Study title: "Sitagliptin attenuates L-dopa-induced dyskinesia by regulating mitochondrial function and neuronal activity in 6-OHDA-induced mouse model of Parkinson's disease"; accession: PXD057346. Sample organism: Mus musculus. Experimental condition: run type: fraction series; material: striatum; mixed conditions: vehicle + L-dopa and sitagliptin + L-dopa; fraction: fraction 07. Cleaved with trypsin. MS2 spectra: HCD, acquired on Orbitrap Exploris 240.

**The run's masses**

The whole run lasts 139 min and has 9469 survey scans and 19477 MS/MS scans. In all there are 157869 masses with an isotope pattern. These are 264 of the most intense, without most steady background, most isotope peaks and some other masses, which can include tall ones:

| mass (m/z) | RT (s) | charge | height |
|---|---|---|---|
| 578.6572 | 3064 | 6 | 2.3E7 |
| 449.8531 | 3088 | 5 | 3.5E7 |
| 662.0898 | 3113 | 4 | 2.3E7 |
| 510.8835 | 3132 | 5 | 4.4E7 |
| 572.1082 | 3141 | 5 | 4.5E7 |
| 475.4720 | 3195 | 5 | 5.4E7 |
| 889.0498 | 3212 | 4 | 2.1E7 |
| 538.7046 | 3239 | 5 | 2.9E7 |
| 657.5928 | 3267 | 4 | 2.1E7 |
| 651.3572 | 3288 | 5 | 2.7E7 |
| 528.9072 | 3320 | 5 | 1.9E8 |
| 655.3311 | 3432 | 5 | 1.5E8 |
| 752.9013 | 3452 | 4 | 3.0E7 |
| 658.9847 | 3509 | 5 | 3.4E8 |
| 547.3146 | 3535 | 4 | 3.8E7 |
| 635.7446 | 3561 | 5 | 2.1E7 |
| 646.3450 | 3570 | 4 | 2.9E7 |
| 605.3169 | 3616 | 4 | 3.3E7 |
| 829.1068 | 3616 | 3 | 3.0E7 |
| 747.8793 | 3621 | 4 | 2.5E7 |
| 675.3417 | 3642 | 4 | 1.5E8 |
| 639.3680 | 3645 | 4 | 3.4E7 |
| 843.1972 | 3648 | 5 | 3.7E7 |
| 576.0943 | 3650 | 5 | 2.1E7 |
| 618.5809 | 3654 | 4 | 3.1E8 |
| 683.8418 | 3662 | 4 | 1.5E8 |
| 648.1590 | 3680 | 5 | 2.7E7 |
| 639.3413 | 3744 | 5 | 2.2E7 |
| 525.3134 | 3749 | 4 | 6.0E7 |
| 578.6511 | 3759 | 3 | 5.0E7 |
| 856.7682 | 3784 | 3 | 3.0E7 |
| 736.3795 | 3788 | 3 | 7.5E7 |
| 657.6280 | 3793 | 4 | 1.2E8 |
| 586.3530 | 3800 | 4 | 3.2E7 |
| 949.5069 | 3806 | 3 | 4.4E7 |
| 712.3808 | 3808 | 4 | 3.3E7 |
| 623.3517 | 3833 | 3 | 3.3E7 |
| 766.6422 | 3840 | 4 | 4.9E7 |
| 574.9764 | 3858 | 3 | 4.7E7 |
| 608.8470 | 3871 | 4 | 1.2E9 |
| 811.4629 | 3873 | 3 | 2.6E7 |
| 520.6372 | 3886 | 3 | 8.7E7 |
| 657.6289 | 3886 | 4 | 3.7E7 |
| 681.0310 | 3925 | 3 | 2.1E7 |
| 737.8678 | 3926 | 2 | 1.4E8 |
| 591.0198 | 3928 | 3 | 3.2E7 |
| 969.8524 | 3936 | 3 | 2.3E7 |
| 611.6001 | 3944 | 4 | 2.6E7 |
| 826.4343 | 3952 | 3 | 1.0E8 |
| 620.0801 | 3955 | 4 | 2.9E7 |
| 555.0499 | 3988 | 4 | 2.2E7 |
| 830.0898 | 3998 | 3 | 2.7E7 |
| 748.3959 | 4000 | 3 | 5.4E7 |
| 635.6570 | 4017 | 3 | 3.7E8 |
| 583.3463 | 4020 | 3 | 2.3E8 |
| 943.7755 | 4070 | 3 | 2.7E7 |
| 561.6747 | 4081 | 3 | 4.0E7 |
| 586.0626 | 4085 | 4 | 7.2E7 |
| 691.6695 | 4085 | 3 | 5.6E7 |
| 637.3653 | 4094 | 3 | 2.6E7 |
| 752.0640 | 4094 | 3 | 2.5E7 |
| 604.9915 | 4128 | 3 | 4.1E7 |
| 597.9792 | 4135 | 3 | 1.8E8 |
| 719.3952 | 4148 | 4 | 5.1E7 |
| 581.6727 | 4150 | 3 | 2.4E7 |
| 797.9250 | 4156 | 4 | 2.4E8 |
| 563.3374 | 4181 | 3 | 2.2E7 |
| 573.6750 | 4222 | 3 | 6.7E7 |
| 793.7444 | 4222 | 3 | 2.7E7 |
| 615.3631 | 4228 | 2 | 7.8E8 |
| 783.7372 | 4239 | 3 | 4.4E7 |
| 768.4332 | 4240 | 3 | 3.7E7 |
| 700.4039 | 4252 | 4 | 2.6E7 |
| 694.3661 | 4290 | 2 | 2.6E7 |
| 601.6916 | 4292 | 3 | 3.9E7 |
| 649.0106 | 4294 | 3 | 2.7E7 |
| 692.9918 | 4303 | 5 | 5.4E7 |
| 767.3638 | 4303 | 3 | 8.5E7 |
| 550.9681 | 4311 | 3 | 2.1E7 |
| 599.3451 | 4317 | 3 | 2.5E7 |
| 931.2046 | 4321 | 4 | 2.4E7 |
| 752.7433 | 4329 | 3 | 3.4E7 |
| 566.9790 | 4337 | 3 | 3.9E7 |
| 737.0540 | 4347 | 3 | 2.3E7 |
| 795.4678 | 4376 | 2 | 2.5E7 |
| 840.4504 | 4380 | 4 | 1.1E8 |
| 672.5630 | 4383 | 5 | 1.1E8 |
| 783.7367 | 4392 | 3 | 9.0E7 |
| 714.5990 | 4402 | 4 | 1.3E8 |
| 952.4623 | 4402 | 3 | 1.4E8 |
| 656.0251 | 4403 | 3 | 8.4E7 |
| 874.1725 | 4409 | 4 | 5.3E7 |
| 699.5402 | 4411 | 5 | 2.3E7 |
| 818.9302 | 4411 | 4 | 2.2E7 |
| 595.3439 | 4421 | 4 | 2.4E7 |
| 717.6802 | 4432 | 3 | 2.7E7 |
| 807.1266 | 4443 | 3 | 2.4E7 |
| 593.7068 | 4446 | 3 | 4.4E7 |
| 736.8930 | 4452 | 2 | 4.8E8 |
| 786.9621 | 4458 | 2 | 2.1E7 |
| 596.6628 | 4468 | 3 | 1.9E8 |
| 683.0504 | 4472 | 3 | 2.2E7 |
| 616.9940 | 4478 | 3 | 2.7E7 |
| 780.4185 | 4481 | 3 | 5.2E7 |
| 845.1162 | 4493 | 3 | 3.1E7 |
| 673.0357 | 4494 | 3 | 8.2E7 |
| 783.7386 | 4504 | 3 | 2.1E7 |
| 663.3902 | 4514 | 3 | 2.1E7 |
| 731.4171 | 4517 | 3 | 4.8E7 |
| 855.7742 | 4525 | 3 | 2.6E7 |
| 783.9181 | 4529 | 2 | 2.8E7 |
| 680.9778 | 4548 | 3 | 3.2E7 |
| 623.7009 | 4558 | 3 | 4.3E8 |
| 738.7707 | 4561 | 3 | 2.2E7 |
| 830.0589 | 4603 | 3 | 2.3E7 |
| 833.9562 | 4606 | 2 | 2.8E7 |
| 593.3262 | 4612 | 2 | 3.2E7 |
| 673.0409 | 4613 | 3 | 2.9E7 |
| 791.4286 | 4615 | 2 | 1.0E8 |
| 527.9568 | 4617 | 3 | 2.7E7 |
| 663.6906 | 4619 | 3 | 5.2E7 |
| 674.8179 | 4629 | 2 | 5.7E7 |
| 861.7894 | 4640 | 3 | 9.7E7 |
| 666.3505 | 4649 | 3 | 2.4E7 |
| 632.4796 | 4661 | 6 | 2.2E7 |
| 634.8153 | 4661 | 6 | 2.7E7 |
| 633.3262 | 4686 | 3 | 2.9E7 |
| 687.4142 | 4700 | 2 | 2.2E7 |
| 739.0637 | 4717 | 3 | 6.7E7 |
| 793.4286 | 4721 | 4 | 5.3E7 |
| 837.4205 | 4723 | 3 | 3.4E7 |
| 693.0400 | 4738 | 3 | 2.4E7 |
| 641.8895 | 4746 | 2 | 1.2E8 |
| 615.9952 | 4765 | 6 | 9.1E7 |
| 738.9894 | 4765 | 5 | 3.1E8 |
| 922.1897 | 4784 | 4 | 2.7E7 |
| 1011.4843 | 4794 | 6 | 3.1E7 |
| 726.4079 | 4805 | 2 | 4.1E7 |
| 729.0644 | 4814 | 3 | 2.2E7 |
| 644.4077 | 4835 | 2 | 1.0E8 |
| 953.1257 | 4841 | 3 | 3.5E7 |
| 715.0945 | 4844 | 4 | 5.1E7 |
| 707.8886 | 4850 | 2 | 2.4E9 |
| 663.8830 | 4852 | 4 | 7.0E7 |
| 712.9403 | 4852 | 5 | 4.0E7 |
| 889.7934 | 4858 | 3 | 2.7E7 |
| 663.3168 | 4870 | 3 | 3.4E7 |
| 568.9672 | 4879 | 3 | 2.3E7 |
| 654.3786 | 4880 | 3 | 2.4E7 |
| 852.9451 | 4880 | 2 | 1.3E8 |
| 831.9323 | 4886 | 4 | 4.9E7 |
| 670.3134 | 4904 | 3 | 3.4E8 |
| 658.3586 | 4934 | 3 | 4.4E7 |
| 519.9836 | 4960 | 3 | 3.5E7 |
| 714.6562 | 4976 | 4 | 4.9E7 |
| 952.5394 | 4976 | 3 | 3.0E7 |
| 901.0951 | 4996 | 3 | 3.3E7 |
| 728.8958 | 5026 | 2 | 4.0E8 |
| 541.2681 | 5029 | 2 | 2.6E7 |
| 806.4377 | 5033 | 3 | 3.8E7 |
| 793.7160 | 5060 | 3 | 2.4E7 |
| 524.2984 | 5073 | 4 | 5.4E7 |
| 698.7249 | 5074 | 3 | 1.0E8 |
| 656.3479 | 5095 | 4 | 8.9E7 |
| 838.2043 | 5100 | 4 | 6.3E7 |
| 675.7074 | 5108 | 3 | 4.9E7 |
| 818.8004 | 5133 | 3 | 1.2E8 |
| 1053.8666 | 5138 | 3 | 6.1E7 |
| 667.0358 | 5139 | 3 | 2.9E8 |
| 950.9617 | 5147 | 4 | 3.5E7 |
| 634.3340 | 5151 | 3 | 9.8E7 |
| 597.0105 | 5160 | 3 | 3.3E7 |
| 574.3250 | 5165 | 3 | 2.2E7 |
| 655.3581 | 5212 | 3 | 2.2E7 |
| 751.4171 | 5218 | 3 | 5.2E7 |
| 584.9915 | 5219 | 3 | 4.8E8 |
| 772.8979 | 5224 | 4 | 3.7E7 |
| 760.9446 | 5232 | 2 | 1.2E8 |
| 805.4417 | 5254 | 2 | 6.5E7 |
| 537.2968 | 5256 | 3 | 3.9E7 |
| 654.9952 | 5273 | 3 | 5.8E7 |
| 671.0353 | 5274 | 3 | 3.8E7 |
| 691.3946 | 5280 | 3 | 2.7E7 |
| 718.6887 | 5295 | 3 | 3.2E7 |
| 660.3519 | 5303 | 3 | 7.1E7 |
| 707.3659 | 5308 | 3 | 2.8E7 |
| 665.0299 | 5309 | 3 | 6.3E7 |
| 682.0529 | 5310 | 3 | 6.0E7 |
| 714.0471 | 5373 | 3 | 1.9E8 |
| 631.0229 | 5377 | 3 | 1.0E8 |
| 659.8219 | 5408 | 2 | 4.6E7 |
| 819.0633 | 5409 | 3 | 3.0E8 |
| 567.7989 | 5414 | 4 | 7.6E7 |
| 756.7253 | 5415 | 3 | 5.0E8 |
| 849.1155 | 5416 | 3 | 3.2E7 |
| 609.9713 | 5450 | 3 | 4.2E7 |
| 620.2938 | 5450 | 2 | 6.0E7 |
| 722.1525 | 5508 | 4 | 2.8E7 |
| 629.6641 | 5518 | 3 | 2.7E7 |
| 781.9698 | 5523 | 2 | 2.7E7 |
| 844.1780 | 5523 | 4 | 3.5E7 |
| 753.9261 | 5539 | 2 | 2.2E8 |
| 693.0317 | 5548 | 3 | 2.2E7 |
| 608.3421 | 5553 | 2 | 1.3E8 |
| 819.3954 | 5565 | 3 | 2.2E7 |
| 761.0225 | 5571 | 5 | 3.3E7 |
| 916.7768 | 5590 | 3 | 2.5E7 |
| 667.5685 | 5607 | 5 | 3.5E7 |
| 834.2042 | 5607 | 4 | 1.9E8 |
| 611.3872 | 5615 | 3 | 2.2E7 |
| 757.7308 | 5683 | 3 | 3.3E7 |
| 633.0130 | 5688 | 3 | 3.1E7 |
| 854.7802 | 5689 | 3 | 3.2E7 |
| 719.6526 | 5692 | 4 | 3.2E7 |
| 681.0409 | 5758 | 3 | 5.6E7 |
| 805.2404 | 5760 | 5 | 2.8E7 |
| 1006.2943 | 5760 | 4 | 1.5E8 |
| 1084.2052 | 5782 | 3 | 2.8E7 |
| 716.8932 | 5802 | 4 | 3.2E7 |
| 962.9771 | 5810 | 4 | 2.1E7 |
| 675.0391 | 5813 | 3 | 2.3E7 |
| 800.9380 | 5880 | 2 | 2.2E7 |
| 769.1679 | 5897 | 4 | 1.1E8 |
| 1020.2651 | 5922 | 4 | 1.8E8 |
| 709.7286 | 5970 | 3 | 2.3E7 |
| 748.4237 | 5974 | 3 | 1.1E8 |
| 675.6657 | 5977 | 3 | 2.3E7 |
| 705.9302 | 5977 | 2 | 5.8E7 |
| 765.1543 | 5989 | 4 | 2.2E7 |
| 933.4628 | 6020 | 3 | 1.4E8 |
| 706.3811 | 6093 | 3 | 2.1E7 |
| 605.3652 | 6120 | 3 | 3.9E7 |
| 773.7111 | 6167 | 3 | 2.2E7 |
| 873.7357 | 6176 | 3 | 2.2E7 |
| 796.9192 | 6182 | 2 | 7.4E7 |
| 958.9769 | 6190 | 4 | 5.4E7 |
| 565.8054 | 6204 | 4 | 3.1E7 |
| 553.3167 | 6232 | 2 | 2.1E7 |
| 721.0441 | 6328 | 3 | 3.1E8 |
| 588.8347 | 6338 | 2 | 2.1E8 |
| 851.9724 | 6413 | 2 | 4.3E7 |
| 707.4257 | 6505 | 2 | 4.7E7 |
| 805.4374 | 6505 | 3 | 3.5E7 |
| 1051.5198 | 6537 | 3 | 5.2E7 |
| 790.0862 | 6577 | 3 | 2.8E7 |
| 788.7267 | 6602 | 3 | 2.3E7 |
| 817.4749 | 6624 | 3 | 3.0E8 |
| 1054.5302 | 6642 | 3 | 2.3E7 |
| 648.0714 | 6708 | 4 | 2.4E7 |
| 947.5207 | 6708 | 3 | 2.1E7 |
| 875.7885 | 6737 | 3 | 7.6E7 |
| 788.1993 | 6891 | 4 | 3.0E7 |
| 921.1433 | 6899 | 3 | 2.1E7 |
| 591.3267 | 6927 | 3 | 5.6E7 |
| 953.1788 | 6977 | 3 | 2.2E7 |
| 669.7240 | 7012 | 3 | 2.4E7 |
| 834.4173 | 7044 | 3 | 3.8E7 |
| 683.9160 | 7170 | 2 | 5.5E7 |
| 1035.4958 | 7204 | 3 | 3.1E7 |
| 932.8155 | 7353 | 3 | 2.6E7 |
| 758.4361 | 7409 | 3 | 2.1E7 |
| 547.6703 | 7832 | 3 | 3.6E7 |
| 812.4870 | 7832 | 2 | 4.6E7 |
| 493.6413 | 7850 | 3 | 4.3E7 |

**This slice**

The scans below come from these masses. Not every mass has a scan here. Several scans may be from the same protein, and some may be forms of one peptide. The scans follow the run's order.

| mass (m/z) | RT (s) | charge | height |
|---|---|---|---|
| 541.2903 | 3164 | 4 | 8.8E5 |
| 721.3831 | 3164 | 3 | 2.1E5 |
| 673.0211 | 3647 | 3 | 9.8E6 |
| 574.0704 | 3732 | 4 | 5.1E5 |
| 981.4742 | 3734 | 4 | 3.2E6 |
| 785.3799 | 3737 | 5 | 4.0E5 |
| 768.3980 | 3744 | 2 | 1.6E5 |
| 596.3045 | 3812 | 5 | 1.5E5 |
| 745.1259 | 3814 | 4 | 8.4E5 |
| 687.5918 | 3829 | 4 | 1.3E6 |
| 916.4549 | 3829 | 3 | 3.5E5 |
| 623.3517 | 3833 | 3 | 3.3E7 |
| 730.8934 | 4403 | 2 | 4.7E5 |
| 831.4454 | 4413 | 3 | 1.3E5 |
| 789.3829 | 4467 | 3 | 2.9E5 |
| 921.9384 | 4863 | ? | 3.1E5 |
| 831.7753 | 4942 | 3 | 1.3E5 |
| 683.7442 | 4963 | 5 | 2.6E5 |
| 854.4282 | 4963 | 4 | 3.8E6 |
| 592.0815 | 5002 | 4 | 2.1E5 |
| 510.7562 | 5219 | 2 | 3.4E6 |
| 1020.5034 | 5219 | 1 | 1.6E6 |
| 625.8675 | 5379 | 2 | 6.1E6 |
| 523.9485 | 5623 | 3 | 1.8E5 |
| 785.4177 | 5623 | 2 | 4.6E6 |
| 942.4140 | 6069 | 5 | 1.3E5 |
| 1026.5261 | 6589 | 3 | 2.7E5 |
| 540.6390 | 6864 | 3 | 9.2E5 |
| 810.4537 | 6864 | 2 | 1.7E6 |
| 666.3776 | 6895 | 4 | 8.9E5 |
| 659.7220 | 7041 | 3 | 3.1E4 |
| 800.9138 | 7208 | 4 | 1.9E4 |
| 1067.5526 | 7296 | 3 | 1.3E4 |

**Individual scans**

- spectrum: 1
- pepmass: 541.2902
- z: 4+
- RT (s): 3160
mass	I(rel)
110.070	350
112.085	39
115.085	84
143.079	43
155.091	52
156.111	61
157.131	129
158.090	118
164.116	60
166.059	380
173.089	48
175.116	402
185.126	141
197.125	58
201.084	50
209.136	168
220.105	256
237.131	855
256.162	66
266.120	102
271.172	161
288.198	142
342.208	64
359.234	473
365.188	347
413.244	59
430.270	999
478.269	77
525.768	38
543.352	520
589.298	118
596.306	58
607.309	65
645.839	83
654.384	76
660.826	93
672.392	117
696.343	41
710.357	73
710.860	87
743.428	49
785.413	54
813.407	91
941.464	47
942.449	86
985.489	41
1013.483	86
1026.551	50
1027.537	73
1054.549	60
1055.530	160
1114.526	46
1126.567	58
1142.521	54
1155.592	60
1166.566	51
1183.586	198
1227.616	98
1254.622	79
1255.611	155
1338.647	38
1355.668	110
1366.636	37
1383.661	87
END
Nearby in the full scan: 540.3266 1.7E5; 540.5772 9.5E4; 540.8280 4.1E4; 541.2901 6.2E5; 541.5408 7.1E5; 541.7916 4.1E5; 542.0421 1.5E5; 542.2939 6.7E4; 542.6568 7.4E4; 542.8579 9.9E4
Top candidate: VHQLETQNRALEAELAALR (0.99)
Source protein: Alpha-internexin (Ina, P46660)
Peak labels: imm(H) 110.070, imm(R-NH3) 112.085, AA-CO internal 115.085, AA internal 143.079, AL-CO internal 157.131, y1-NH3 158.090, EA-CO internal 173.089, y1 175.116, AL internal 185.126, EA internal 201.084, a2 209.136, b2 237.131, LAA internal 256.162, HQ internal 266.120, y2-NH3 271.172, y2 288.198, y3-NH3 342.208, y3 359.234, b3 365.188, y4-NH3 413.244, y4 430.270, b4 478.269, y5 543.352, b10++ 589.298, b5 607.309, b11++ 645.839, y6-H2O 654.384, y6 672.392, b12++ 710.357, b12++ iso1 710.860, y7 743.428

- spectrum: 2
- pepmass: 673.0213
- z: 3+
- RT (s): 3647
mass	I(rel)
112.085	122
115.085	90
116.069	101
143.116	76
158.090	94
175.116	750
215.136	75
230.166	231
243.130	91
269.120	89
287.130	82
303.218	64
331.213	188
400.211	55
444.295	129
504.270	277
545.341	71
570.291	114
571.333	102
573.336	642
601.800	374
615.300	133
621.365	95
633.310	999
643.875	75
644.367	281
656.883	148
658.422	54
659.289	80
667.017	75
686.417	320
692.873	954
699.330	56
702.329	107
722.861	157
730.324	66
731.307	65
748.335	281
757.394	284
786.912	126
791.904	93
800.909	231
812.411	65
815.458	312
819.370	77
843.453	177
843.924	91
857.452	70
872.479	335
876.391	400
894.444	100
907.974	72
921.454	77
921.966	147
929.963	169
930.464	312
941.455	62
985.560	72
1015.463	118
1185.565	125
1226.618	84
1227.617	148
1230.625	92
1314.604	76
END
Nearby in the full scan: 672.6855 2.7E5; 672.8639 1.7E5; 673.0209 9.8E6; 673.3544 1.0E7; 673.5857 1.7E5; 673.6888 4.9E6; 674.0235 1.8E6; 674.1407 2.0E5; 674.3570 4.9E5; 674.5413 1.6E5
Top candidate: [+229.1629]-TIEIEGLRGAN[+0.9840]ESLER (0.99)
Source protein: Alpha-internexin (Ina, P46660)
Peak labels: imm(R-NH3) 112.085, y1-NH3 158.090, y1 175.116, IE-CO internal 215.136, whole tag 230.166, IE internal 243.130, y2-NH3 287.130, a1 303.218, b1 331.213, y3-NH3 400.211, b2 444.295, y4 504.270, a3 545.341, b8++ 571.333, b3 573.336, y11++ 601.800, y5-H2O 615.300, y5 633.310, a4 658.422, parent-H2O+++ 667.017, b4 686.417, b11++ 692.873, y13++ 722.861, y6-H2O 730.324, y6-NH3 731.307, y6 748.335, b12++ 757.394, b13-H2O++ 791.904, b13++ 800.909, b5 815.458, y7 819.370, y15++ 843.924, b14++ 857.452, b6 872.479, y8 876.391, b15++ 921.966, b7 985.560, y9-NH3 1015.463, y11-NH3 1185.565, y12-NH3 1314.604

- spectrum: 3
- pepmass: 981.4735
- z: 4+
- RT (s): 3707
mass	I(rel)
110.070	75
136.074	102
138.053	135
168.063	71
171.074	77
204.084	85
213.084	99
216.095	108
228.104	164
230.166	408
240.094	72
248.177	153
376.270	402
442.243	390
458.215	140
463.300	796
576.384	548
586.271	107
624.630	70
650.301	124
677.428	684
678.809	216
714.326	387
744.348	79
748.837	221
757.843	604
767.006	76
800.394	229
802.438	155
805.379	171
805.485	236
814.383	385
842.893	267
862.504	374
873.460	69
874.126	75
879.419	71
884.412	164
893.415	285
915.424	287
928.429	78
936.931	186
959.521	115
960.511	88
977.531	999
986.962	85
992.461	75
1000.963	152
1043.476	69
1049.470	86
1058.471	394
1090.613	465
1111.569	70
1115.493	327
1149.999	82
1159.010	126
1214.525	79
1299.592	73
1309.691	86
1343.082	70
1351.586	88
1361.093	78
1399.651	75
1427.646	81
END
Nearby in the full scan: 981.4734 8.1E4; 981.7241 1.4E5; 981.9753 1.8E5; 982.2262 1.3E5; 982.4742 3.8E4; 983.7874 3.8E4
Top candidate: [+229.1629]-PDSRDDQQQGASLGTSQDNSQTSSLIDGQTLSK[+229.1629] (0.99)
Source protein: Long-chain-fatty-acid--CoA ligase ACSBG1 (Acsbg1, Q99PU5)
Peak labels: SQ internal 216.095, whole tag 230.166, y1 376.270, b2 442.243, b6++ 458.215, y2 463.300, y3 576.384, b8++ 586.271, b9++ 650.301, y4 677.428, b10++ 678.809, b11++ 714.326, b12-H2O++ 748.837, b12++ 757.843, b5 800.394, b13-H2O++ 805.379, y5 805.485, b13++ 814.383, b14++ 842.893, y6 862.504, b15-H2O++ 884.412, b15++ 893.415, b6 915.424, b16++ 936.931, y7-H2O 959.521, y7-NH3 960.511, y7 977.531, b17++ 1000.963, b7 1043.476, b18-H2O++ 1049.470, b18++ 1058.471, y8 1090.613, b19++ 1115.493, b20-H2O++ 1149.999, b20++ 1159.010, b21-NH3++ 1214.525, b9 1299.592, b24-H2O++ 1351.586, a11 1399.651, b11 1427.646

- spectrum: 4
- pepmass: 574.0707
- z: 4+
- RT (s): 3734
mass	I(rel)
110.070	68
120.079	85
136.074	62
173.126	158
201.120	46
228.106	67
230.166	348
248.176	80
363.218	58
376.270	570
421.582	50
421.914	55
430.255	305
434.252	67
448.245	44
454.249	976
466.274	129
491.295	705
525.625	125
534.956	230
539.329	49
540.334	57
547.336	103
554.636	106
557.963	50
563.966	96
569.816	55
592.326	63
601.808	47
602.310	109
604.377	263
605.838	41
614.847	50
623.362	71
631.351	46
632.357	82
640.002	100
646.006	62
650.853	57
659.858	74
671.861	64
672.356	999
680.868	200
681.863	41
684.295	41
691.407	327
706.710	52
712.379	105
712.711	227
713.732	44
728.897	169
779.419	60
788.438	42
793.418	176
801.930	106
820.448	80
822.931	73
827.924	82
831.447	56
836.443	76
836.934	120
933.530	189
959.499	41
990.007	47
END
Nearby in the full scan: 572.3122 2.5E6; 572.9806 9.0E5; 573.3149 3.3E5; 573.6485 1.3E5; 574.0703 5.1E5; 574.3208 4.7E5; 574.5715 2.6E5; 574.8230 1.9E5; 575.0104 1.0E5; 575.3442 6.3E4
Top candidate: [+229.1629]-GFLLRDRGTDLESLDK[+229.1629] (0.99)
Source protein: ATP-dependent zinc metalloprotease YME1L1 (Yme1l1, O88967)
Peak labels: imm(F) 120.079, SL-CO internal 173.126, SL internal 201.120, whole tag 230.166, b7+++ 363.218, y1 376.270, b2 434.252, b10+++ 454.249, b6++ 466.274, y2 491.295, b12+++ 534.956, b3 547.336, b13+++ 563.966, parent-NH3++++ 569.816, y3 604.377, b9-NH3++ 614.847, b9++ 623.362, b15+++ 640.002, b10-H2O++ 671.861, b10-NH3++ 672.356, b10++ 680.868, y10++ 681.863, y4 691.407, b11-NH3++ 728.897, b12-NH3++ 793.418, b12++ 801.930, y5 820.448, b13-H2O++ 836.443, b13-NH3++ 836.934, y6 933.530, b15++ 959.499

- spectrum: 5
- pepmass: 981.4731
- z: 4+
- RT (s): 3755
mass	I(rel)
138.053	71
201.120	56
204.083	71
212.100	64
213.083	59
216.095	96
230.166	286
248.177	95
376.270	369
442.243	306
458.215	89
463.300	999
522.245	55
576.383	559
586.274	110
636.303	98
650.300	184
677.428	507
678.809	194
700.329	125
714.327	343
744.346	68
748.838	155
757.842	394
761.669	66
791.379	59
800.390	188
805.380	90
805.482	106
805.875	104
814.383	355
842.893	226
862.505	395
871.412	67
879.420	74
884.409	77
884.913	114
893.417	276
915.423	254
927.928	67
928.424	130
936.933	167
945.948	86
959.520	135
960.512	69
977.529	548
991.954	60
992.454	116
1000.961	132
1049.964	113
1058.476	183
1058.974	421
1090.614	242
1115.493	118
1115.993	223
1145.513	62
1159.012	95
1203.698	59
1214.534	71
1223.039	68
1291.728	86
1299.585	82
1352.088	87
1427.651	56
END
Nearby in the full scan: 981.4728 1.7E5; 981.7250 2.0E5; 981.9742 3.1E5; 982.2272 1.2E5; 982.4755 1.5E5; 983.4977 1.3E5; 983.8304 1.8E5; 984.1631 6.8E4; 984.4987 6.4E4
Same precursor as scan 3. The peaks in common include that scan's y1, y2, y3, y4, y5, y6, y7 and y8.
Top candidate: [+229.1629]-PDSRDDQQQGASLGTSQDNSQTSSLIDGQTLSK[+229.1629] (0.99)
Source protein: Long-chain-fatty-acid--CoA ligase ACSBG1 (Acsbg1, Q99PU5)
Peak labels: SL internal 201.120, SQ internal 216.095, whole tag 230.166, y1 376.270, b2 442.243, b6++ 458.215, y2 463.300, b7++ 522.245, y3 576.383, b8++ 586.274, b9++ 650.300, y4 677.428, b10++ 678.809, b11++ 714.327, b12-H2O++ 748.838, b12++ 757.842, b5 800.390, b13-H2O++ 805.380, y5 805.482, b13-NH3++ 805.875, b13++ 814.383, b14++ 842.893, y6 862.505, b15-H2O++ 884.409, b15-NH3++ 884.913, b15++ 893.417, b6 915.423, b16-H2O++ 927.928, b16-NH3++ 928.424, b16++ 936.933, y7-H2O 959.520, y7-NH3 960.512, y7 977.529, b17-H2O++ 991.954, b17-NH3++ 992.454, b17++ 1000.961, b18-NH3++ 1049.964, b18++ 1058.476, b18++ iso1 1058.974, y8 1090.614, b19++ 1115.493, b19++ iso1 1115.993, b20++ 1159.012, y9 1203.698, b21-NH3++ 1214.534, b21++ 1223.039, b9 1299.585, b24-NH3++ 1352.088, b11 1427.651

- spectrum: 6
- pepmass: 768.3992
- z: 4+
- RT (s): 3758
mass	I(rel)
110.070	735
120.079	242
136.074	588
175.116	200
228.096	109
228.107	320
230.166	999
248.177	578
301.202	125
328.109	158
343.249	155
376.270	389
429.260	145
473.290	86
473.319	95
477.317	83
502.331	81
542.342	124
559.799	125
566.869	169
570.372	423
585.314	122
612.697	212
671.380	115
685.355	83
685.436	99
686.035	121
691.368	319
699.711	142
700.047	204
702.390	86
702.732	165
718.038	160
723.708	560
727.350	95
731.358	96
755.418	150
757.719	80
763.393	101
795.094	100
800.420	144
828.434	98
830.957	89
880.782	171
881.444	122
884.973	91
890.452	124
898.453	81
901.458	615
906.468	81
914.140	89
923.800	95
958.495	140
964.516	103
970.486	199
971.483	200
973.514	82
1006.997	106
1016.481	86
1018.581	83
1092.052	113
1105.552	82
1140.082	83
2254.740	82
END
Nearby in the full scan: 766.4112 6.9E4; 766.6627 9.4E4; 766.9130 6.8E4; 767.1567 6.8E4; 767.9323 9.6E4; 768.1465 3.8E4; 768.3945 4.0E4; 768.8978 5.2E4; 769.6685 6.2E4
Top candidate: [+229.1629]-AQLEEASSARAQALLERDGLAEEVQR isolated at M+1 (0.90)
Source protein: Alpha-internexin (Ina, P46660)
Peak labels: y1 175.116, whole tag 230.166, b1 301.202, b2 429.260, b3 542.342, b4 671.380, b18+++ 723.708, y6 731.358, b5 800.420, b14++ 828.434, b15++ 884.973, y16-H2O++ 890.452, y8 901.458, y25+++ 923.800, b7 958.495, y9 1016.481

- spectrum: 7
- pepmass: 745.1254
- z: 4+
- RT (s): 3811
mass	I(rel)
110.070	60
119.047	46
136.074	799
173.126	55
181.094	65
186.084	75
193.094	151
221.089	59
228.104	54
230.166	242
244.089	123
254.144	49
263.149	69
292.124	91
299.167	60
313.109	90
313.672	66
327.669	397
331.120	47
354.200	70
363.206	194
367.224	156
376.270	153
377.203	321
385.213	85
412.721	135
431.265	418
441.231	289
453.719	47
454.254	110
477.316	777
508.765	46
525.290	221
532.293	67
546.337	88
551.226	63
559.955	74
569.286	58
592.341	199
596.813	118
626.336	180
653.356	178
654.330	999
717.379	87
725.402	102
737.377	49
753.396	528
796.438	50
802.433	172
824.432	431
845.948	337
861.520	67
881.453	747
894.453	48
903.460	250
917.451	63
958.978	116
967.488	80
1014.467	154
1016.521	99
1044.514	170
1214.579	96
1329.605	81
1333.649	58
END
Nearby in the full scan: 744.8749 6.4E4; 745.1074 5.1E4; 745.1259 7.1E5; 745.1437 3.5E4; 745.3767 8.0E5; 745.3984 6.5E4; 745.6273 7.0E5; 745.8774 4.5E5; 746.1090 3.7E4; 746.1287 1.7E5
Top candidate: [+229.1629]-HSAEVAGYQDSIGQLESDLRN[+0.9840]TK[+229.1629] (0.99)
Source protein: Alpha-internexin (Ina, P46660)
Peak labels: imm(H) 110.070, imm(Y) 136.074, GQ internal 186.084, GY-CO internal 193.094, GY internal 221.089, whole tag 230.166, QD internal 244.089, b3-H2O++ 254.144, b3++ 263.149, YQ internal 292.124, IGQ internal 299.167, QDS-H2O internal 313.109, b4++ 327.669, QDS internal 331.120, b1 367.224, y1 376.270, b5++ 377.203, DLR internal 385.213, b6++ 412.721, y5++ 431.265, b7++ 441.231, b2 454.254, y2 477.316, b3 525.290, y7++ 532.293, y3 592.341, y8++ 596.813, a4 626.336, y9++ 653.356, b4 654.330, y10++ 717.379, a5 725.402, y11-NH3++ 737.377, b5 753.396, a6 796.438, y12++ 802.433, b6 824.432, y13++ 845.948, y5 861.520, b7 881.453, y14-H2O++ 894.453, y14++ 903.460, y15-NH3++ 958.978, y15++ 967.488, a8 1016.521, b8 1044.514

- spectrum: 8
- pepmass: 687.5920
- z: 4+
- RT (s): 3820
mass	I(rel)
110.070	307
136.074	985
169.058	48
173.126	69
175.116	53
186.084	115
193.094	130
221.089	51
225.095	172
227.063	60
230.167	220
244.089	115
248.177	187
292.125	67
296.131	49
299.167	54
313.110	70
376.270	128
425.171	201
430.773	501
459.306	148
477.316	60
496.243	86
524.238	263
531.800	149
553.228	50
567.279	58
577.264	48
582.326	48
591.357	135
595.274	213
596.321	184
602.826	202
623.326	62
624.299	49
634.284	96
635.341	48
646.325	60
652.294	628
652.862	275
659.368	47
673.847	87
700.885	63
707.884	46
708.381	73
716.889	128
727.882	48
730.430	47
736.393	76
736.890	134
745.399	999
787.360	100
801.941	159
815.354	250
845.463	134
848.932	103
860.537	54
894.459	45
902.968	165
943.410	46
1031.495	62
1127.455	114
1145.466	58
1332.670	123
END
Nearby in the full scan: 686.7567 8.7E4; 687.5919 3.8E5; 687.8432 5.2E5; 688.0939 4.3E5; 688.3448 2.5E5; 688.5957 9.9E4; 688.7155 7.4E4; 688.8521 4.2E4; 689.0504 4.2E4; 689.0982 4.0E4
Top candidate: HSAEVAGYQDSIGQLESDLRNTK[+229.1629] (0.99)
Source protein: Alpha-internexin (Ina, P46660)
Peak labels: imm(H) 110.070, imm(Y) 136.074, GQ internal 186.084, GY-CO internal 193.094, GY internal 221.089, b2 225.095, whole tag 230.167, QD internal 244.089, YQ internal 292.125, b3 296.131, IGQ internal 299.167, y1 376.270, b4 425.171, y5++ 430.773, y2-H2O 459.306, y2 477.316, a5 496.243, b5 524.238, y7++ 531.800, a6 567.279, b6-H2O 577.264, y3 591.357, b6 595.274, y8++ 596.321, a7 624.299, b7-H2O 634.284, b7 652.294, y9++ 652.862, y10-H2O++ 707.884, y10-NH3++ 708.381, y10++ 716.889, y4-NH3 730.430, y11-H2O++ 736.393, y11-NH3++ 736.890, y11++ 745.399, a8 787.360, y12++ 801.941, b8 815.354, y13++ 845.463, y5 860.537, y14-NH3++ 894.459, y14++ 902.968, b9 943.410, b11-H2O 1127.455, b11 1145.466

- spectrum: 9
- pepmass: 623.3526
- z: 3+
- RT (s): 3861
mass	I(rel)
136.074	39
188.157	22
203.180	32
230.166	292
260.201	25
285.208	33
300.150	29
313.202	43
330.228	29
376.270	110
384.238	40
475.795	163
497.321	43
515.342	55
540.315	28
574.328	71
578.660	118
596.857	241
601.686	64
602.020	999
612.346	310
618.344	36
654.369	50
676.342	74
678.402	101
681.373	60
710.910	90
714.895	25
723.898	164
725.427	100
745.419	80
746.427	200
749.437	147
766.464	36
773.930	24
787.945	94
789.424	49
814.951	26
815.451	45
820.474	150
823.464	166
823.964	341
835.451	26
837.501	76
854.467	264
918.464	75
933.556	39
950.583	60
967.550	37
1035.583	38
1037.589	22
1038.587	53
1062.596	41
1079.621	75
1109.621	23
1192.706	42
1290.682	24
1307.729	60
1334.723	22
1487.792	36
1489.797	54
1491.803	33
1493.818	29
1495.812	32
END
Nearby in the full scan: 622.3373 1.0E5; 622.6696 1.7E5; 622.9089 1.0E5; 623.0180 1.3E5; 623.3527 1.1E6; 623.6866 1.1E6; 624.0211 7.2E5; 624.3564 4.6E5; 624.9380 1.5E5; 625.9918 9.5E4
Top candidate: [+229.1629]-M[+15.9949]ALDIEIAAYRK[+229.1629] (0.99)
Source protein: Alpha-internexin (Ina, P46660) (or a close relative)
Peak labels: imm(Y) 136.074, whole tag 230.166, ALD internal 300.150, y1 376.270, b2-CH4SO 384.238, y6++ 475.795, b3-CH4SO 497.321, y2-NH3 515.342, y7++ 540.315, y8++ 596.857, parent-CH4SO+++ 602.020, b4-CH4SO 612.346, y9++ 654.369, b4 676.342, y3-NH3 678.402, y10++ 710.910, b5-CH4SO 725.427, y11++ 746.427, y4-NH3 749.437, y4 766.464, b5 789.424, y5-NH3 820.474, y5 837.501, b6-CH4SO 854.467, b6 918.464, y6-NH3 933.556, y6 950.583, b7-CH4SO 967.550, b8-CH4SO 1038.587, y7-NH3 1062.596, y7 1079.621, b9-CH4SO 1109.621, y8 1192.706, y9 1307.729

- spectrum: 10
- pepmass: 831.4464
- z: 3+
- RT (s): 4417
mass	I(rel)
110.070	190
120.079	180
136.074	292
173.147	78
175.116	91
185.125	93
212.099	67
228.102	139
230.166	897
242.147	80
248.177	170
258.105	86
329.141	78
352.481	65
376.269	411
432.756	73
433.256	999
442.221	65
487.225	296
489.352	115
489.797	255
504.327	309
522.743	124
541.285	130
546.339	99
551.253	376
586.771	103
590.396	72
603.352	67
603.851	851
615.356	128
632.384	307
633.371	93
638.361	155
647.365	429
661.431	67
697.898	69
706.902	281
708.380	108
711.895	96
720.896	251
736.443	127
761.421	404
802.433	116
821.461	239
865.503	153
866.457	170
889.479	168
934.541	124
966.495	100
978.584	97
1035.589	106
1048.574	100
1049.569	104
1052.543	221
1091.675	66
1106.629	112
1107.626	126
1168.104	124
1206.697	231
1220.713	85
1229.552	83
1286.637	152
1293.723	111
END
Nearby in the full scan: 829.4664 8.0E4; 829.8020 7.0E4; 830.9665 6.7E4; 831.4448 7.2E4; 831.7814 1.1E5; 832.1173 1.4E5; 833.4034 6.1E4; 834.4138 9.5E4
Top candidate: [+229.1629]-YK[+229.1629]DIIDSFYQEQK[+229.1629]Q (0.99)
Source protein: Long-chain-fatty-acid--CoA ligase ACSBG1 (Acsbg1, Q99PU5)
Peak labels: imm(F) 120.079, imm(Y) 136.074, whole tag 230.166, QE internal 258.105, b3++ 433.256, b4++ 489.797, y2 504.327, b5++ 546.339, b6++ 603.851, y3-NH3 615.356, y3 632.384, b7-H2O++ 638.361, b7++ 647.365, b8-H2O++ 711.895, b8++ 720.896, y4 761.421, b9++ 802.433, b3 865.503, b10++ 866.457, y5 889.479, b4 978.584, y6 1052.543, b5 1091.675, b6 1206.697, y8 1286.637, b7 1293.723

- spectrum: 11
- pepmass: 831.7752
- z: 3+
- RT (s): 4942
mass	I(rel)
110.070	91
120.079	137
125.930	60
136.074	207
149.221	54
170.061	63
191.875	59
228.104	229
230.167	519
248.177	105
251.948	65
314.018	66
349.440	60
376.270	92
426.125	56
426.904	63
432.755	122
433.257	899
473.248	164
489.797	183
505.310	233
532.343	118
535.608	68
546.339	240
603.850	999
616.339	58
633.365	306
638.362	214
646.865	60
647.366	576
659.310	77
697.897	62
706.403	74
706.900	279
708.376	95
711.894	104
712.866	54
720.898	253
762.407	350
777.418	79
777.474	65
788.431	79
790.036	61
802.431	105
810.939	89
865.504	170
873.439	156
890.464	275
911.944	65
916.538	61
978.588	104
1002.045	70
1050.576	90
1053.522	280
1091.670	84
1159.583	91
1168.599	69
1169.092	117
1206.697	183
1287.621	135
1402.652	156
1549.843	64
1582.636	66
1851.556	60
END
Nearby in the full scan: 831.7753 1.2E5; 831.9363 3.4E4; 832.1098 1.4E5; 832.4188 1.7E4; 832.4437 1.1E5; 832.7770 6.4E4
Relative to scan 10, this peptide measures about 0.99 Da heavier. Recurring here: scan 10's b4++, b5, b5++, b6, b6++, b7++, b8++ and b9++. Moved by the same mass: scan 10's y2 to 505.310, y3 to 633.365, y4 to 762.407, y5 to 890.464, y6 to 1053.522.
Top candidate: [+229.1629]-YK[+229.1629]DIIDSFYQEQK[+229.1629]Q[+0.9840] (0.98)
Source protein: Long-chain-fatty-acid--CoA ligase ACSBG1 (Acsbg1, Q99PU5)
Peak labels: imm(F) 120.079, imm(Y) 136.074, whole tag 230.167, b3++ 433.257, b4++ 489.797, y2 505.310, b5++ 546.339, b6++ 603.850, y3-NH3 616.339, y3 633.365, b7-H2O++ 638.362, b7++ 647.366, b8-H2O++ 711.894, b8++ 720.898, y4 762.407, b9++ 802.431, b3 865.504, y5-NH3 873.439, y5 890.464, b4 978.588, y6 1053.522, b5 1091.670, b6 1206.697, y8 1287.621, y9 1402.652

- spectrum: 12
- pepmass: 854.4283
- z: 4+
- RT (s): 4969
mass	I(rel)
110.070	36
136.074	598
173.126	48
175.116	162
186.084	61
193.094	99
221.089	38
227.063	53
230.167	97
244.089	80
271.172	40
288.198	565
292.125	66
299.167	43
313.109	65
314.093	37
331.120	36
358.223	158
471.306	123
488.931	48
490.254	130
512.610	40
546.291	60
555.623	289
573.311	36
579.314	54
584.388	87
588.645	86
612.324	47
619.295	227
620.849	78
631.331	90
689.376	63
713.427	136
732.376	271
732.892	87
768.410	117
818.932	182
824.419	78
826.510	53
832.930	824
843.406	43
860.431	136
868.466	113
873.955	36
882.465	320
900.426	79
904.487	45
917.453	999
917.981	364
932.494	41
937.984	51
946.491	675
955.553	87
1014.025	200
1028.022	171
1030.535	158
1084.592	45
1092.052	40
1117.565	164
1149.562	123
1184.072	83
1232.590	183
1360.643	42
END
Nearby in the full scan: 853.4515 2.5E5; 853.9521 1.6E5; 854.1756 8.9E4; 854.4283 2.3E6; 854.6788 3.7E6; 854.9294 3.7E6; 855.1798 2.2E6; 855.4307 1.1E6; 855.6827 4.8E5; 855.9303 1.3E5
Top candidate: [+229.1629]-QILELEERHSAEVAGYQDSIGQLESDLR (0.99)
Source protein: Alpha-internexin (Ina, P46660)
Peak labels: imm(H) 110.070, imm(Y) 136.074, y1 175.116, GQ internal 186.084, GY-CO internal 193.094, GY internal 221.089, whole tag 230.167, QD internal 244.089, y2-NH3 271.172, y2 288.198, YQ internal 292.125, IGQ internal 299.167, QDS-H2O internal 313.109, QDS internal 331.120, b1 358.223, b2 471.306, b10+++ 488.931, y4 490.254, b11+++ 512.610, b12+++ 555.623, b3 584.388, b13+++ 588.645, b14+++ 612.324, y5 619.295, b8++ 620.849, b15+++ 631.331, b9++ 689.376, b4 713.427, y6 732.376, b10++ 732.892, b11++ 768.410, b12-NH3++ 824.419, b5 826.510, b12++ 832.930, y7-NH3 843.406, y7 860.431, b13-NH3++ 873.955, b13++ 882.465, y8-NH3 900.426, y8 917.453, b14++ 917.981, b15-NH3++ 937.984, b15++ 946.491, b6 955.553, b16++ 1028.022, y9 1030.535, b7 1084.592, b17++ 1092.052, y10 1117.565, b18++ 1149.562, b19-H2O++ 1184.072, y11 1232.590, y12 1360.643

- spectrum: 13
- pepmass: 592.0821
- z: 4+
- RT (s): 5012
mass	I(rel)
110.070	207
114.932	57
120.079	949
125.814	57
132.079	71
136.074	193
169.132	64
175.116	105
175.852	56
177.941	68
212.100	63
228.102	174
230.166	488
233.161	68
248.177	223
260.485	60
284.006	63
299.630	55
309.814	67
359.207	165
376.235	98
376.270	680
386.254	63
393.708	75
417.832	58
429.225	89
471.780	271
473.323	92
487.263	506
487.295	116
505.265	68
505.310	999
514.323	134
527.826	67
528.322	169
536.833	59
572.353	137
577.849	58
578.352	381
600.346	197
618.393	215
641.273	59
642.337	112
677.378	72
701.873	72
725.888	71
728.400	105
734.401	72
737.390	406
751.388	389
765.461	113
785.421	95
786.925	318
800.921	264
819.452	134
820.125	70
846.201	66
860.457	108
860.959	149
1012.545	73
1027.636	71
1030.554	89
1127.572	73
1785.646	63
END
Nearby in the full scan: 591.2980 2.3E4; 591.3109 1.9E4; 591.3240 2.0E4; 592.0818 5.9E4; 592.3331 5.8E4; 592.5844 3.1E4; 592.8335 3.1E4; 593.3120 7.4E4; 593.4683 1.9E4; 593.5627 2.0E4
Top candidate: [+229.1629]-EQLQGLNDRFAVFIEK[+229.1629] (0.99)
Source protein: Alpha-internexin (Ina, P46660)
Peak labels: imm(F) 120.079, whole tag 230.166, b1 359.207, y1 376.270, b2 487.263, y2-H2O 487.295, y2 505.310, a3 572.353, b3 600.346, y3 618.393, b9++ 642.337, y9++ 677.378, y10-NH3++ 725.888, b4 728.400, y10++ 734.401, b11++ 751.388, y4 765.461, b5 785.421, b12++ 800.921, y12++ 819.452, b7 1012.545, b8 1127.572

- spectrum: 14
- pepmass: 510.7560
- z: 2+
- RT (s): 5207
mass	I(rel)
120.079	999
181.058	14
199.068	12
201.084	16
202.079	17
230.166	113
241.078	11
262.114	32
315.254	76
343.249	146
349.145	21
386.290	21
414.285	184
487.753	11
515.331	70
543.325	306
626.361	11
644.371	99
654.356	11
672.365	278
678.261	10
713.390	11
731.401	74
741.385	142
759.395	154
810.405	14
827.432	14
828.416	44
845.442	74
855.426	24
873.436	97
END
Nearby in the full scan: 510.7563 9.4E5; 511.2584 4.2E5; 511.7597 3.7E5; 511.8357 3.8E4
Top candidate: [+229.1629]-IAQ[+0.9840]WGTD (0.90)
Source protein: Glutathione S-transferase Mu 3 (Gstm3, P19639)
Peak labels: a1 315.254, b1 343.249, a2 386.290, b2 414.285, a3 515.331, b3 543.325, y6 678.261

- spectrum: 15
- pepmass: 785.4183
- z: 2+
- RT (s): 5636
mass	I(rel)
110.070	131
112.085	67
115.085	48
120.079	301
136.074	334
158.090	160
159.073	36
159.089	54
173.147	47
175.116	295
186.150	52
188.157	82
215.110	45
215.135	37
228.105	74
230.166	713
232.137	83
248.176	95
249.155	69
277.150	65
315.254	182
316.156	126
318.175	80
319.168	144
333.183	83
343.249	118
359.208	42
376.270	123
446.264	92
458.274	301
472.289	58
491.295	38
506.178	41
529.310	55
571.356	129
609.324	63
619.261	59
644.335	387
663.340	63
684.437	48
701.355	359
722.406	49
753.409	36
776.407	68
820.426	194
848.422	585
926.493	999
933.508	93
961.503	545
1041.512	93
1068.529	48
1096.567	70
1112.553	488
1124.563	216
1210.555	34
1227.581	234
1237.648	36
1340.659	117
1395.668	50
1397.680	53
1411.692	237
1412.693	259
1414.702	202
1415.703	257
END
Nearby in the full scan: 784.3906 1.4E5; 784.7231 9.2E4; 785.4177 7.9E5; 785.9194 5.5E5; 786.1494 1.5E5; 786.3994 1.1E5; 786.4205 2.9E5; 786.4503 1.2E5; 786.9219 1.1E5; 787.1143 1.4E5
Top candidate: [+229.1629]-LDADGFLYITGR (0.99)
Source protein: Long-chain-fatty-acid--CoA ligase ACSBG1 (Acsbg1, Q99PU5)
Peak labels: imm(R-NH3) 112.085, imm(F) 120.079, imm(Y) 136.074, y1-NH3 158.090, TG internal 159.073, y1 175.116, y2-NH3 215.110, IT internal 215.135, whole tag 230.166, y2 232.137, LY-CO internal 249.155, LY internal 277.150, a1 315.254, y3-NH3 316.156, GFL internal 318.175, y3 333.183, b1 343.249, y4 446.264, b2 458.274, b3 529.310, y5 609.324, b4 644.335, b5 701.355, y6 722.406, parent-H2O++ 776.407, a6 820.426, b6 848.422, y8 926.493, a7 933.508, b7 961.503, y9 1041.512, a8 1096.567, y10 1112.553, b8 1124.563, y11-NH3 1210.555, y11 1227.581, b9 1237.648

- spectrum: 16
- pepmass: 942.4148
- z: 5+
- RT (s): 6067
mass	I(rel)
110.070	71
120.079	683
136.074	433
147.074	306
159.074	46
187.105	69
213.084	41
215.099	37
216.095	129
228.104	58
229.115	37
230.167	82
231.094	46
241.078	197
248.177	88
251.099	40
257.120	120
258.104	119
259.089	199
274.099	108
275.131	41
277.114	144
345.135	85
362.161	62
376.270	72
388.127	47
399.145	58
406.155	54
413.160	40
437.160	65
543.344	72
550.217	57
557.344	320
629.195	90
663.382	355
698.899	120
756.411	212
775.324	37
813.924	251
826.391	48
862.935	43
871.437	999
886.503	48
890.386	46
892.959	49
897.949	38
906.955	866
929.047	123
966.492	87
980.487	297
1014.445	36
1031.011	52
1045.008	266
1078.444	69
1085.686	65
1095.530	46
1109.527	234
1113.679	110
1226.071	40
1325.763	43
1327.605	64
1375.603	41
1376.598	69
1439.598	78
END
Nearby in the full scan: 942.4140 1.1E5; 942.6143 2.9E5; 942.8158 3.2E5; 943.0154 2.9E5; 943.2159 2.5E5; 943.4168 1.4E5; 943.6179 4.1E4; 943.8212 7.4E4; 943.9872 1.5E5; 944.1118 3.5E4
Top candidate: [+229.1629]-SFRPLLGLPDADDDAFEEYSADVEEEEPEADHPQM[+15.9949]GVSQQ (0.90)
Source protein: Maturin (Mturn, Q8CGA4)
Peak labels: imm(H) 110.070, imm(F) 120.079, imm(Y) 136.074, y1 147.074, SA internal 159.074, VS internal 187.105, PD internal 213.084, DV internal 215.099, SQ internal 216.095, VE internal 229.115, whole tag 230.167, EE-CO internal 231.094, EE-H2O internal 241.078, YS internal 251.099, y2-H2O 257.120, y2-NH3 258.104, EE internal 259.089, SAD internal 274.099, y2 275.131, FE internal 277.114, y3-NH3 345.135, y3 362.161, EEE internal 388.127, PDAD internal 399.145, FEE internal 406.155, PEAD internal 413.160, YSAD internal 437.160, PEADH internal 550.217, b8++ 557.344, PDADDD internal 629.195, b10++ 663.382, b11++ 698.899, b12++ 756.411, y7-H2O 775.324, b13++ 813.924, y8-CH4SO 826.391, b14++ 871.437, y8 890.386, b15-H2O++ 897.949, b15++ 906.955, b16++ 980.487, b17++ 1045.008, a8 1085.686, b18++ 1109.527, b8 1113.679, b20-NH3++ 1226.071, b10 1325.763, b22++ 1327.605, y13-CH4SO 1375.603, y13 1439.598

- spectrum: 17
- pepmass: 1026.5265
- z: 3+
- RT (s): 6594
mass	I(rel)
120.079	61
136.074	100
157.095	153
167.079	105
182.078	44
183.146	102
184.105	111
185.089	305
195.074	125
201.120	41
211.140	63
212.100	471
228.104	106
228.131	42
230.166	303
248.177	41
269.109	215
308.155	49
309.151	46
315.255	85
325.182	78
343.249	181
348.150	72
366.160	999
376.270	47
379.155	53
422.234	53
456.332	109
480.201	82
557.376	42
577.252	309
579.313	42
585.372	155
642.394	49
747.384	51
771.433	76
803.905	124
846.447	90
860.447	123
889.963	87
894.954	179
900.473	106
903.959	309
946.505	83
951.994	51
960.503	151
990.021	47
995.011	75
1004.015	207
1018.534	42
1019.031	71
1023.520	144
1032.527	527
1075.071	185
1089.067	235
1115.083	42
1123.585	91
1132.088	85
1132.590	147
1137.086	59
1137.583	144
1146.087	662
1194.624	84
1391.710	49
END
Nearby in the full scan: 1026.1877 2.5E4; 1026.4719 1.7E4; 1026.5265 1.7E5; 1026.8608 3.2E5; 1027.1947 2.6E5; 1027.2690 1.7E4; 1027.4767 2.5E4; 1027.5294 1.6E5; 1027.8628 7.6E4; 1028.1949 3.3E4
Top candidate: [+229.1629]-LLEGEETRFSTGGLSISGLNPLPNPSY (0.99)
Source protein: Alpha-internexin (Ina, P46660)
Peak labels: imm(F) 120.079, imm(Y) 136.074, PS-CO internal 157.095, PS-H2O internal 167.079, y1 182.078, PL-CO internal 183.146, NP-CO internal 184.105, PS internal 185.089, LS internal 201.120, PL internal 211.140, NP internal 212.100, LN internal 228.131, whole tag 230.166, y2 269.109, PNP internal 309.151, a1 315.255, LNP internal 325.182, b1 343.249, y3-H2O 348.150, y3 366.160, NPLP internal 422.234, b2 456.332, y4 480.201, a3 557.376, y5 577.252, b8++ 579.313, b3 585.372, b4 642.394, b5 771.433, b13++ 803.905, b14++ 860.447, b15-H2O++ 894.954, b6 900.473, b15++ 903.959, b16-NH3++ 951.994, b16++ 960.503, b17-H2O++ 995.011, b17++ 1004.015, b18-H2O++ 1023.520, b18++ 1032.527, b19++ 1089.067, b20-H2O++ 1137.086, b20-NH3++ 1137.583, b20++ 1146.087, b21++ 1194.624, b10 1391.710

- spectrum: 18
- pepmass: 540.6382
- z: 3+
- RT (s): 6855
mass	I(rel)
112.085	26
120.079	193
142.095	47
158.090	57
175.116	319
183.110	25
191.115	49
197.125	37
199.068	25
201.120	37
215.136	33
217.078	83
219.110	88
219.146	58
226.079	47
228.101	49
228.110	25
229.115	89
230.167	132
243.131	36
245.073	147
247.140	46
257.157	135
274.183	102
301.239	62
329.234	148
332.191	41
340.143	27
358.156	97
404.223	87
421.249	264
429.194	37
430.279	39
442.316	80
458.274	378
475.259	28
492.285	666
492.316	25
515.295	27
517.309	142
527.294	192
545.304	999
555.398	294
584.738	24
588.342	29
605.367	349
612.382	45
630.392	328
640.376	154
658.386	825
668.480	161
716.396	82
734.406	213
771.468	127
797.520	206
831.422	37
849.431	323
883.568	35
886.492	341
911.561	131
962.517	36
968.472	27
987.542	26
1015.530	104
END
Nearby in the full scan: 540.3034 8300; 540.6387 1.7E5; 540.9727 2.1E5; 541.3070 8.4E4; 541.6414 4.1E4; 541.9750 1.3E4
Top candidate: [+229.1629]-VESLLDELAFVR (0.99)
Source protein: Alpha-internexin (Ina, P46660)
Peak labels: imm(R-NH3) 112.085, imm(F) 120.079, y1-NH3 158.090, y1 175.116, SL-H2O internal 183.110, AF-CO internal 191.115, ES-H2O internal 199.068, SL internal 201.120, EL-CO internal 215.136, ES internal 217.078, AF internal 219.110, FV-CO internal 219.146, LD internal 229.115, whole tag 230.167, EL internal 243.131, DE internal 245.073, FV internal 247.140, y2-NH3 257.157, y2 274.183, a1 301.239, b1 329.234, LAF internal 332.191, LDE-H2O internal 340.143, LDE internal 358.156, y3-NH3 404.223, y3 421.249, DELA internal 429.194, a2 430.279, b2 458.274, y4-NH3 475.259, y4 492.285, a3 517.309, b3-H2O 527.294, b3 545.304, y5-NH3 588.342, y5 605.367, a4 630.392, b4-H2O 640.376, b4 658.386, y6-H2O 716.396, y6 734.406, b5 771.468, y7-H2O 831.422, y7 849.431, b6 886.492, y8 962.517, a7 987.542, b7 1015.530

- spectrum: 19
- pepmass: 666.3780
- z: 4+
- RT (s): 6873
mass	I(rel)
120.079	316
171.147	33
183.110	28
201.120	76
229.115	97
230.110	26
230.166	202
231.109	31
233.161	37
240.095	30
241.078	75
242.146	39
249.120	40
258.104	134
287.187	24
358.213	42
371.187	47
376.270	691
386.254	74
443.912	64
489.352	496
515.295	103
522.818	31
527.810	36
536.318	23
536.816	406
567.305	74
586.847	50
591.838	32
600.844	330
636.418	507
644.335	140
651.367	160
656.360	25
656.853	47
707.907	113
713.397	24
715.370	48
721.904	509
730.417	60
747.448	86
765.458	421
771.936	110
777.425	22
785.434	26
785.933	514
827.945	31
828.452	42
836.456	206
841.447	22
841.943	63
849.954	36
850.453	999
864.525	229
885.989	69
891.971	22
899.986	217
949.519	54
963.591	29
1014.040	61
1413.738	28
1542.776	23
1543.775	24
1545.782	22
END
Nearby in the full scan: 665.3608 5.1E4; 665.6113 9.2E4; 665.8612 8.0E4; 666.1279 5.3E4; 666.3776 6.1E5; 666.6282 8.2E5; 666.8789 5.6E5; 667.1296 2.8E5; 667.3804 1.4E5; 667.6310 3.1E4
Top candidate: [+229.1629]-GVEEAK[+229.1629]QELQEVVEFLK[+229.1629] (0.99)
Source protein: ATP-dependent zinc metalloprotease YME1L1 (Yme1l1, O88967)
Peak labels: imm(F) 120.079, VE-CO internal 201.120, VE internal 229.115, QE-CO internal 230.110, whole tag 230.166, QE-H2O internal 240.095, LQ internal 242.146, QE internal 258.104, b1 287.187, QEL internal 371.187, y1 376.270, b2 386.254, y2 489.352, b3 515.295, b6-H2O++ 527.810, b6++ 536.816, b7-H2O++ 591.838, b7++ 600.844, y3 636.418, b4 644.335, b8-H2O++ 656.360, b8-NH3++ 656.853, b9-NH3++ 713.397, b5 715.370, b9++ 721.904, y4-H2O 747.448, y4 765.458, b10-NH3++ 777.425, b10++ 785.933, b11-H2O++ 841.447, b11-NH3++ 841.943, b11++ 850.453, y5 864.525, b12++ 899.986, b13++ 949.519, y6 963.591, b14++ 1014.040

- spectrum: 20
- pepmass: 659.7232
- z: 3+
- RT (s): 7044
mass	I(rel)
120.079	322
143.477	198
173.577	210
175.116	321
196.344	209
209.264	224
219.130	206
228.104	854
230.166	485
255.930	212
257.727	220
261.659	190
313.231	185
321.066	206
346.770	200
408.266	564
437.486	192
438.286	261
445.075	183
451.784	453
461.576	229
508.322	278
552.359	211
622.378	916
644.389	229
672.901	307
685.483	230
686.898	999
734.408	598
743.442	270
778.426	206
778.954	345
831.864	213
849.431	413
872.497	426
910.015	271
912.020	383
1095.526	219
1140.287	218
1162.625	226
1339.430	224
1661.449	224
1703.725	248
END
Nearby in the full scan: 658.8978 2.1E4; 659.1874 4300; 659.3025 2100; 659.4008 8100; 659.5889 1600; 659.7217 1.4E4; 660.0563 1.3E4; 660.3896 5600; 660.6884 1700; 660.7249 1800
Compared with scan 18, this peptide measures about 357.26 Da heavier. The peaks in common include that scan's y1, y6 and y7.
Top candidate: [+229.1629]-K[+229.1629]VESLLDELAFVR (0.99)
Source protein: Alpha-internexin (Ina, P46660)
Peak labels: imm(F) 120.079, y1 175.116, whole tag 230.166, b3++ 408.266, b4++ 451.784, b5++ 508.322, b7++ 622.378, b8++ 686.898, y6 734.408, b9++ 743.442, b10++ 778.954, y7 849.431, y10 1162.625

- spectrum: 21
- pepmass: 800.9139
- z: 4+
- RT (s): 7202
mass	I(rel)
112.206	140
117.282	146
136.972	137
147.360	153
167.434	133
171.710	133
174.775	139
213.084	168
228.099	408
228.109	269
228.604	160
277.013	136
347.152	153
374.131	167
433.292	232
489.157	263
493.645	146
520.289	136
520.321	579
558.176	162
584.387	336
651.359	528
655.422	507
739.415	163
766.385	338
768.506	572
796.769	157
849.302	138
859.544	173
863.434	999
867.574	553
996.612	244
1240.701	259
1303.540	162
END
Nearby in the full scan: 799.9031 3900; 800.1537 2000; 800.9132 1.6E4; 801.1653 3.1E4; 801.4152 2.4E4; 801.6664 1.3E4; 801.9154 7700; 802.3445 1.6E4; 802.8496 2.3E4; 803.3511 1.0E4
Top candidate: [+229.1629]-LLQALVEENIISPM[+15.9949]EDSPIPDMSGK[+229.1629] (0.90)
Source protein: Transcriptional adapter 3 (Tada3, Q8R0L9)
Peak labels: PD internal 213.084, PM[+15.9949]E internal 374.131, y2 433.292, PM[+15.9949]ED internal 489.157, y3 520.321, b3 584.387, y4 651.359, b4 655.422, y5 766.385, b5 768.506, y6 863.434, b6 867.574, b7 996.612

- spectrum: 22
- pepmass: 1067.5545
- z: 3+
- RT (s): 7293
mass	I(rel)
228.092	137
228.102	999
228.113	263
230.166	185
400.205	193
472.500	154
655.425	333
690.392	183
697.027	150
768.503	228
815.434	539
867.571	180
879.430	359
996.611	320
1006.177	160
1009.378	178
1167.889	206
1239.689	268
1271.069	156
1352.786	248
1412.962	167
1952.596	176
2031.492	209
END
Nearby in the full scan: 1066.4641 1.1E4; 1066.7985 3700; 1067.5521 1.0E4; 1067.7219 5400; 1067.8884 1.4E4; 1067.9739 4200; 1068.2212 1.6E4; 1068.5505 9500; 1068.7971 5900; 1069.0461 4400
Same neutral mass as scan 21, in a different charge state, but 2 min later. A modification may sit on another residue here, which would move the fragments between the two sites. The peaks in common include scan 21's b4, b5, b6 and b7.
Top candidate: [+229.1629]-LLQALVEENIISPMEDSPIPDM[+15.9949]SGK[+229.1629] (0.60)
Source protein: Transcriptional adapter 3 (Tada3, Q8R0L9), if the peptide is right
Peak labels: whole tag 230.166, b4 655.425, b5 768.503, y6-CH4SO 815.434, b6 867.571, y6 879.430, b7 996.611, b9 1239.689, b10 1352.786

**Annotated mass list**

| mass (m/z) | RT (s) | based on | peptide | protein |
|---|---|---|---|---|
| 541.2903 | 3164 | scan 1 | VHQLETQNRALEAELAALR | Ina |
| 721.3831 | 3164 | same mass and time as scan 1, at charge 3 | VHQLETQNRALEAELAALR | Ina |
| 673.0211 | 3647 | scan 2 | [+229.1629]-TIEIEGLRGAN[+0.9840]ESLER | Ina |
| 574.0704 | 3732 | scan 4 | [+229.1629]-GFLLRDRGTDLESLDK[+229.1629] | Yme1l1 |
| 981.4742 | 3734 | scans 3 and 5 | [+229.1629]-PDSRDDQQQGASLGTSQDNSQTSSLIDGQTLSK[+229.1629] | Acsbg1 |
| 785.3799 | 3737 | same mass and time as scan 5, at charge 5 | [+229.1629]-PDSRDDQQQGASLGTSQDNSQTSSLIDGQTLSK[+229.1629] | Acsbg1 |
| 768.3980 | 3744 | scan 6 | [+229.1629]-AQLEEASSARAQALLERDGLAEEVQR isolated at M+1 | Ina |
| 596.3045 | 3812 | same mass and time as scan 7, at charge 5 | [+229.1629]-HSAEVAGYQDSIGQLESDLRN[+0.9840]TK[+229.1629] | Ina |
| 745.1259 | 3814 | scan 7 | [+229.1629]-HSAEVAGYQDSIGQLESDLRN[+0.9840]TK[+229.1629] | Ina |
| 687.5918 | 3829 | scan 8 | HSAEVAGYQDSIGQLESDLRNTK[+229.1629] | Ina |
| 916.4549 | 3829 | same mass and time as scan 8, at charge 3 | HSAEVAGYQDSIGQLESDLRNTK[+229.1629] | Ina |
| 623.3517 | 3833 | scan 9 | [+229.1629]-M[+15.9949]ALDIEIAAYRK[+229.1629] | Ina (or a close relative) |
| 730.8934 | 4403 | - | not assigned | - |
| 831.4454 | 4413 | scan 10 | [+229.1629]-YK[+229.1629]DIIDSFYQEQK[+229.1629]Q | Acsbg1 |
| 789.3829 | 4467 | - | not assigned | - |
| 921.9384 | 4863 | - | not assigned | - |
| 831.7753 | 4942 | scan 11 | [+229.1629]-YK[+229.1629]DIIDSFYQEQK[+229.1629]Q[+0.9840] | Acsbg1 |
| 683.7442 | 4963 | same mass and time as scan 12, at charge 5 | [+229.1629]-QILELEERHSAEVAGYQDSIGQLESDLR | Ina |
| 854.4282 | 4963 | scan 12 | [+229.1629]-QILELEERHSAEVAGYQDSIGQLESDLR | Ina |
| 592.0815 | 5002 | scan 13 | [+229.1629]-EQLQGLNDRFAVFIEK[+229.1629] | Ina |
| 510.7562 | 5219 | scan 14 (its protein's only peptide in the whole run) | [+229.1629]-IAQ[+0.9840]WGTD | Gstm3 (rests on one peptide) |
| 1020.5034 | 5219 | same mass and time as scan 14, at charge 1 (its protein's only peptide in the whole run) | [+229.1629]-IAQ[+0.9840]WGTD | Gstm3 (rests on one peptide) |
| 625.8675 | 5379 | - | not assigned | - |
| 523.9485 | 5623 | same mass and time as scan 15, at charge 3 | [+229.1629]-LDADGFLYITGR | Acsbg1 |
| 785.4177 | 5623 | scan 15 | [+229.1629]-LDADGFLYITGR | Acsbg1 |
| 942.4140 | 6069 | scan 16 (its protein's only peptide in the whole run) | [+229.1629]-SFRPLLGLPDADDDAFEEYSADVEEEEPEADHPQM[+15.9949]GVSQQ | Mturn (rests on one peptide) |
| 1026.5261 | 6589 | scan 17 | [+229.1629]-LLEGEETRFSTGGLSISGLNPLPNPSY | Ina |
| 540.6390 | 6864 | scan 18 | [+229.1629]-VESLLDELAFVR | Ina |
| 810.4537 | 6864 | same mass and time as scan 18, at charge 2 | [+229.1629]-VESLLDELAFVR | Ina |
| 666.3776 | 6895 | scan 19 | [+229.1629]-GVEEAK[+229.1629]QELQEVVEFLK[+229.1629] | Yme1l1 |
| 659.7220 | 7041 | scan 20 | [+229.1629]-K[+229.1629]VESLLDELAFVR | Ina |
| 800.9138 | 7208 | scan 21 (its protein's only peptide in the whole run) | [+229.1629]-LLQALVEENIISPM[+15.9949]EDSPIPDMSGK[+229.1629] | Tada3 (rests on one peptide) |
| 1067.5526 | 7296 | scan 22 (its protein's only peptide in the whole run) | [+229.1629]-LLQALVEENIISPMEDSPIPDM[+15.9949]SGK[+229.1629] (uncertain) | Tada3, if the peptide is right (rests on one peptide) |

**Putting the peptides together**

- Scans 1, 2, 6, 7, 8, 9, 12, 13, 17, 18 and 20: 10 peptides of Alpha-internexin (Ina, P46660). These scans cover residues 96-130, 152-177, 216-228, 323-369 and 387-425 of its 501 residues. 1 of the peptides could also come from a close relative.
- Scans 3, 5, 10, 11 and 15: 3 peptides of Long-chain-fatty-acid--CoA ligase ACSBG1 (Acsbg1, Q99PU5). These scans cover residues 19-51, 551-562 and 708-721 of its 721 residues.
- Scans 4 and 19: 2 peptides of ATP-dependent zinc metalloprotease YME1L1 (Yme1l1, O88967). These scans cover residues 180-195 and 285-301 of its 715 residues.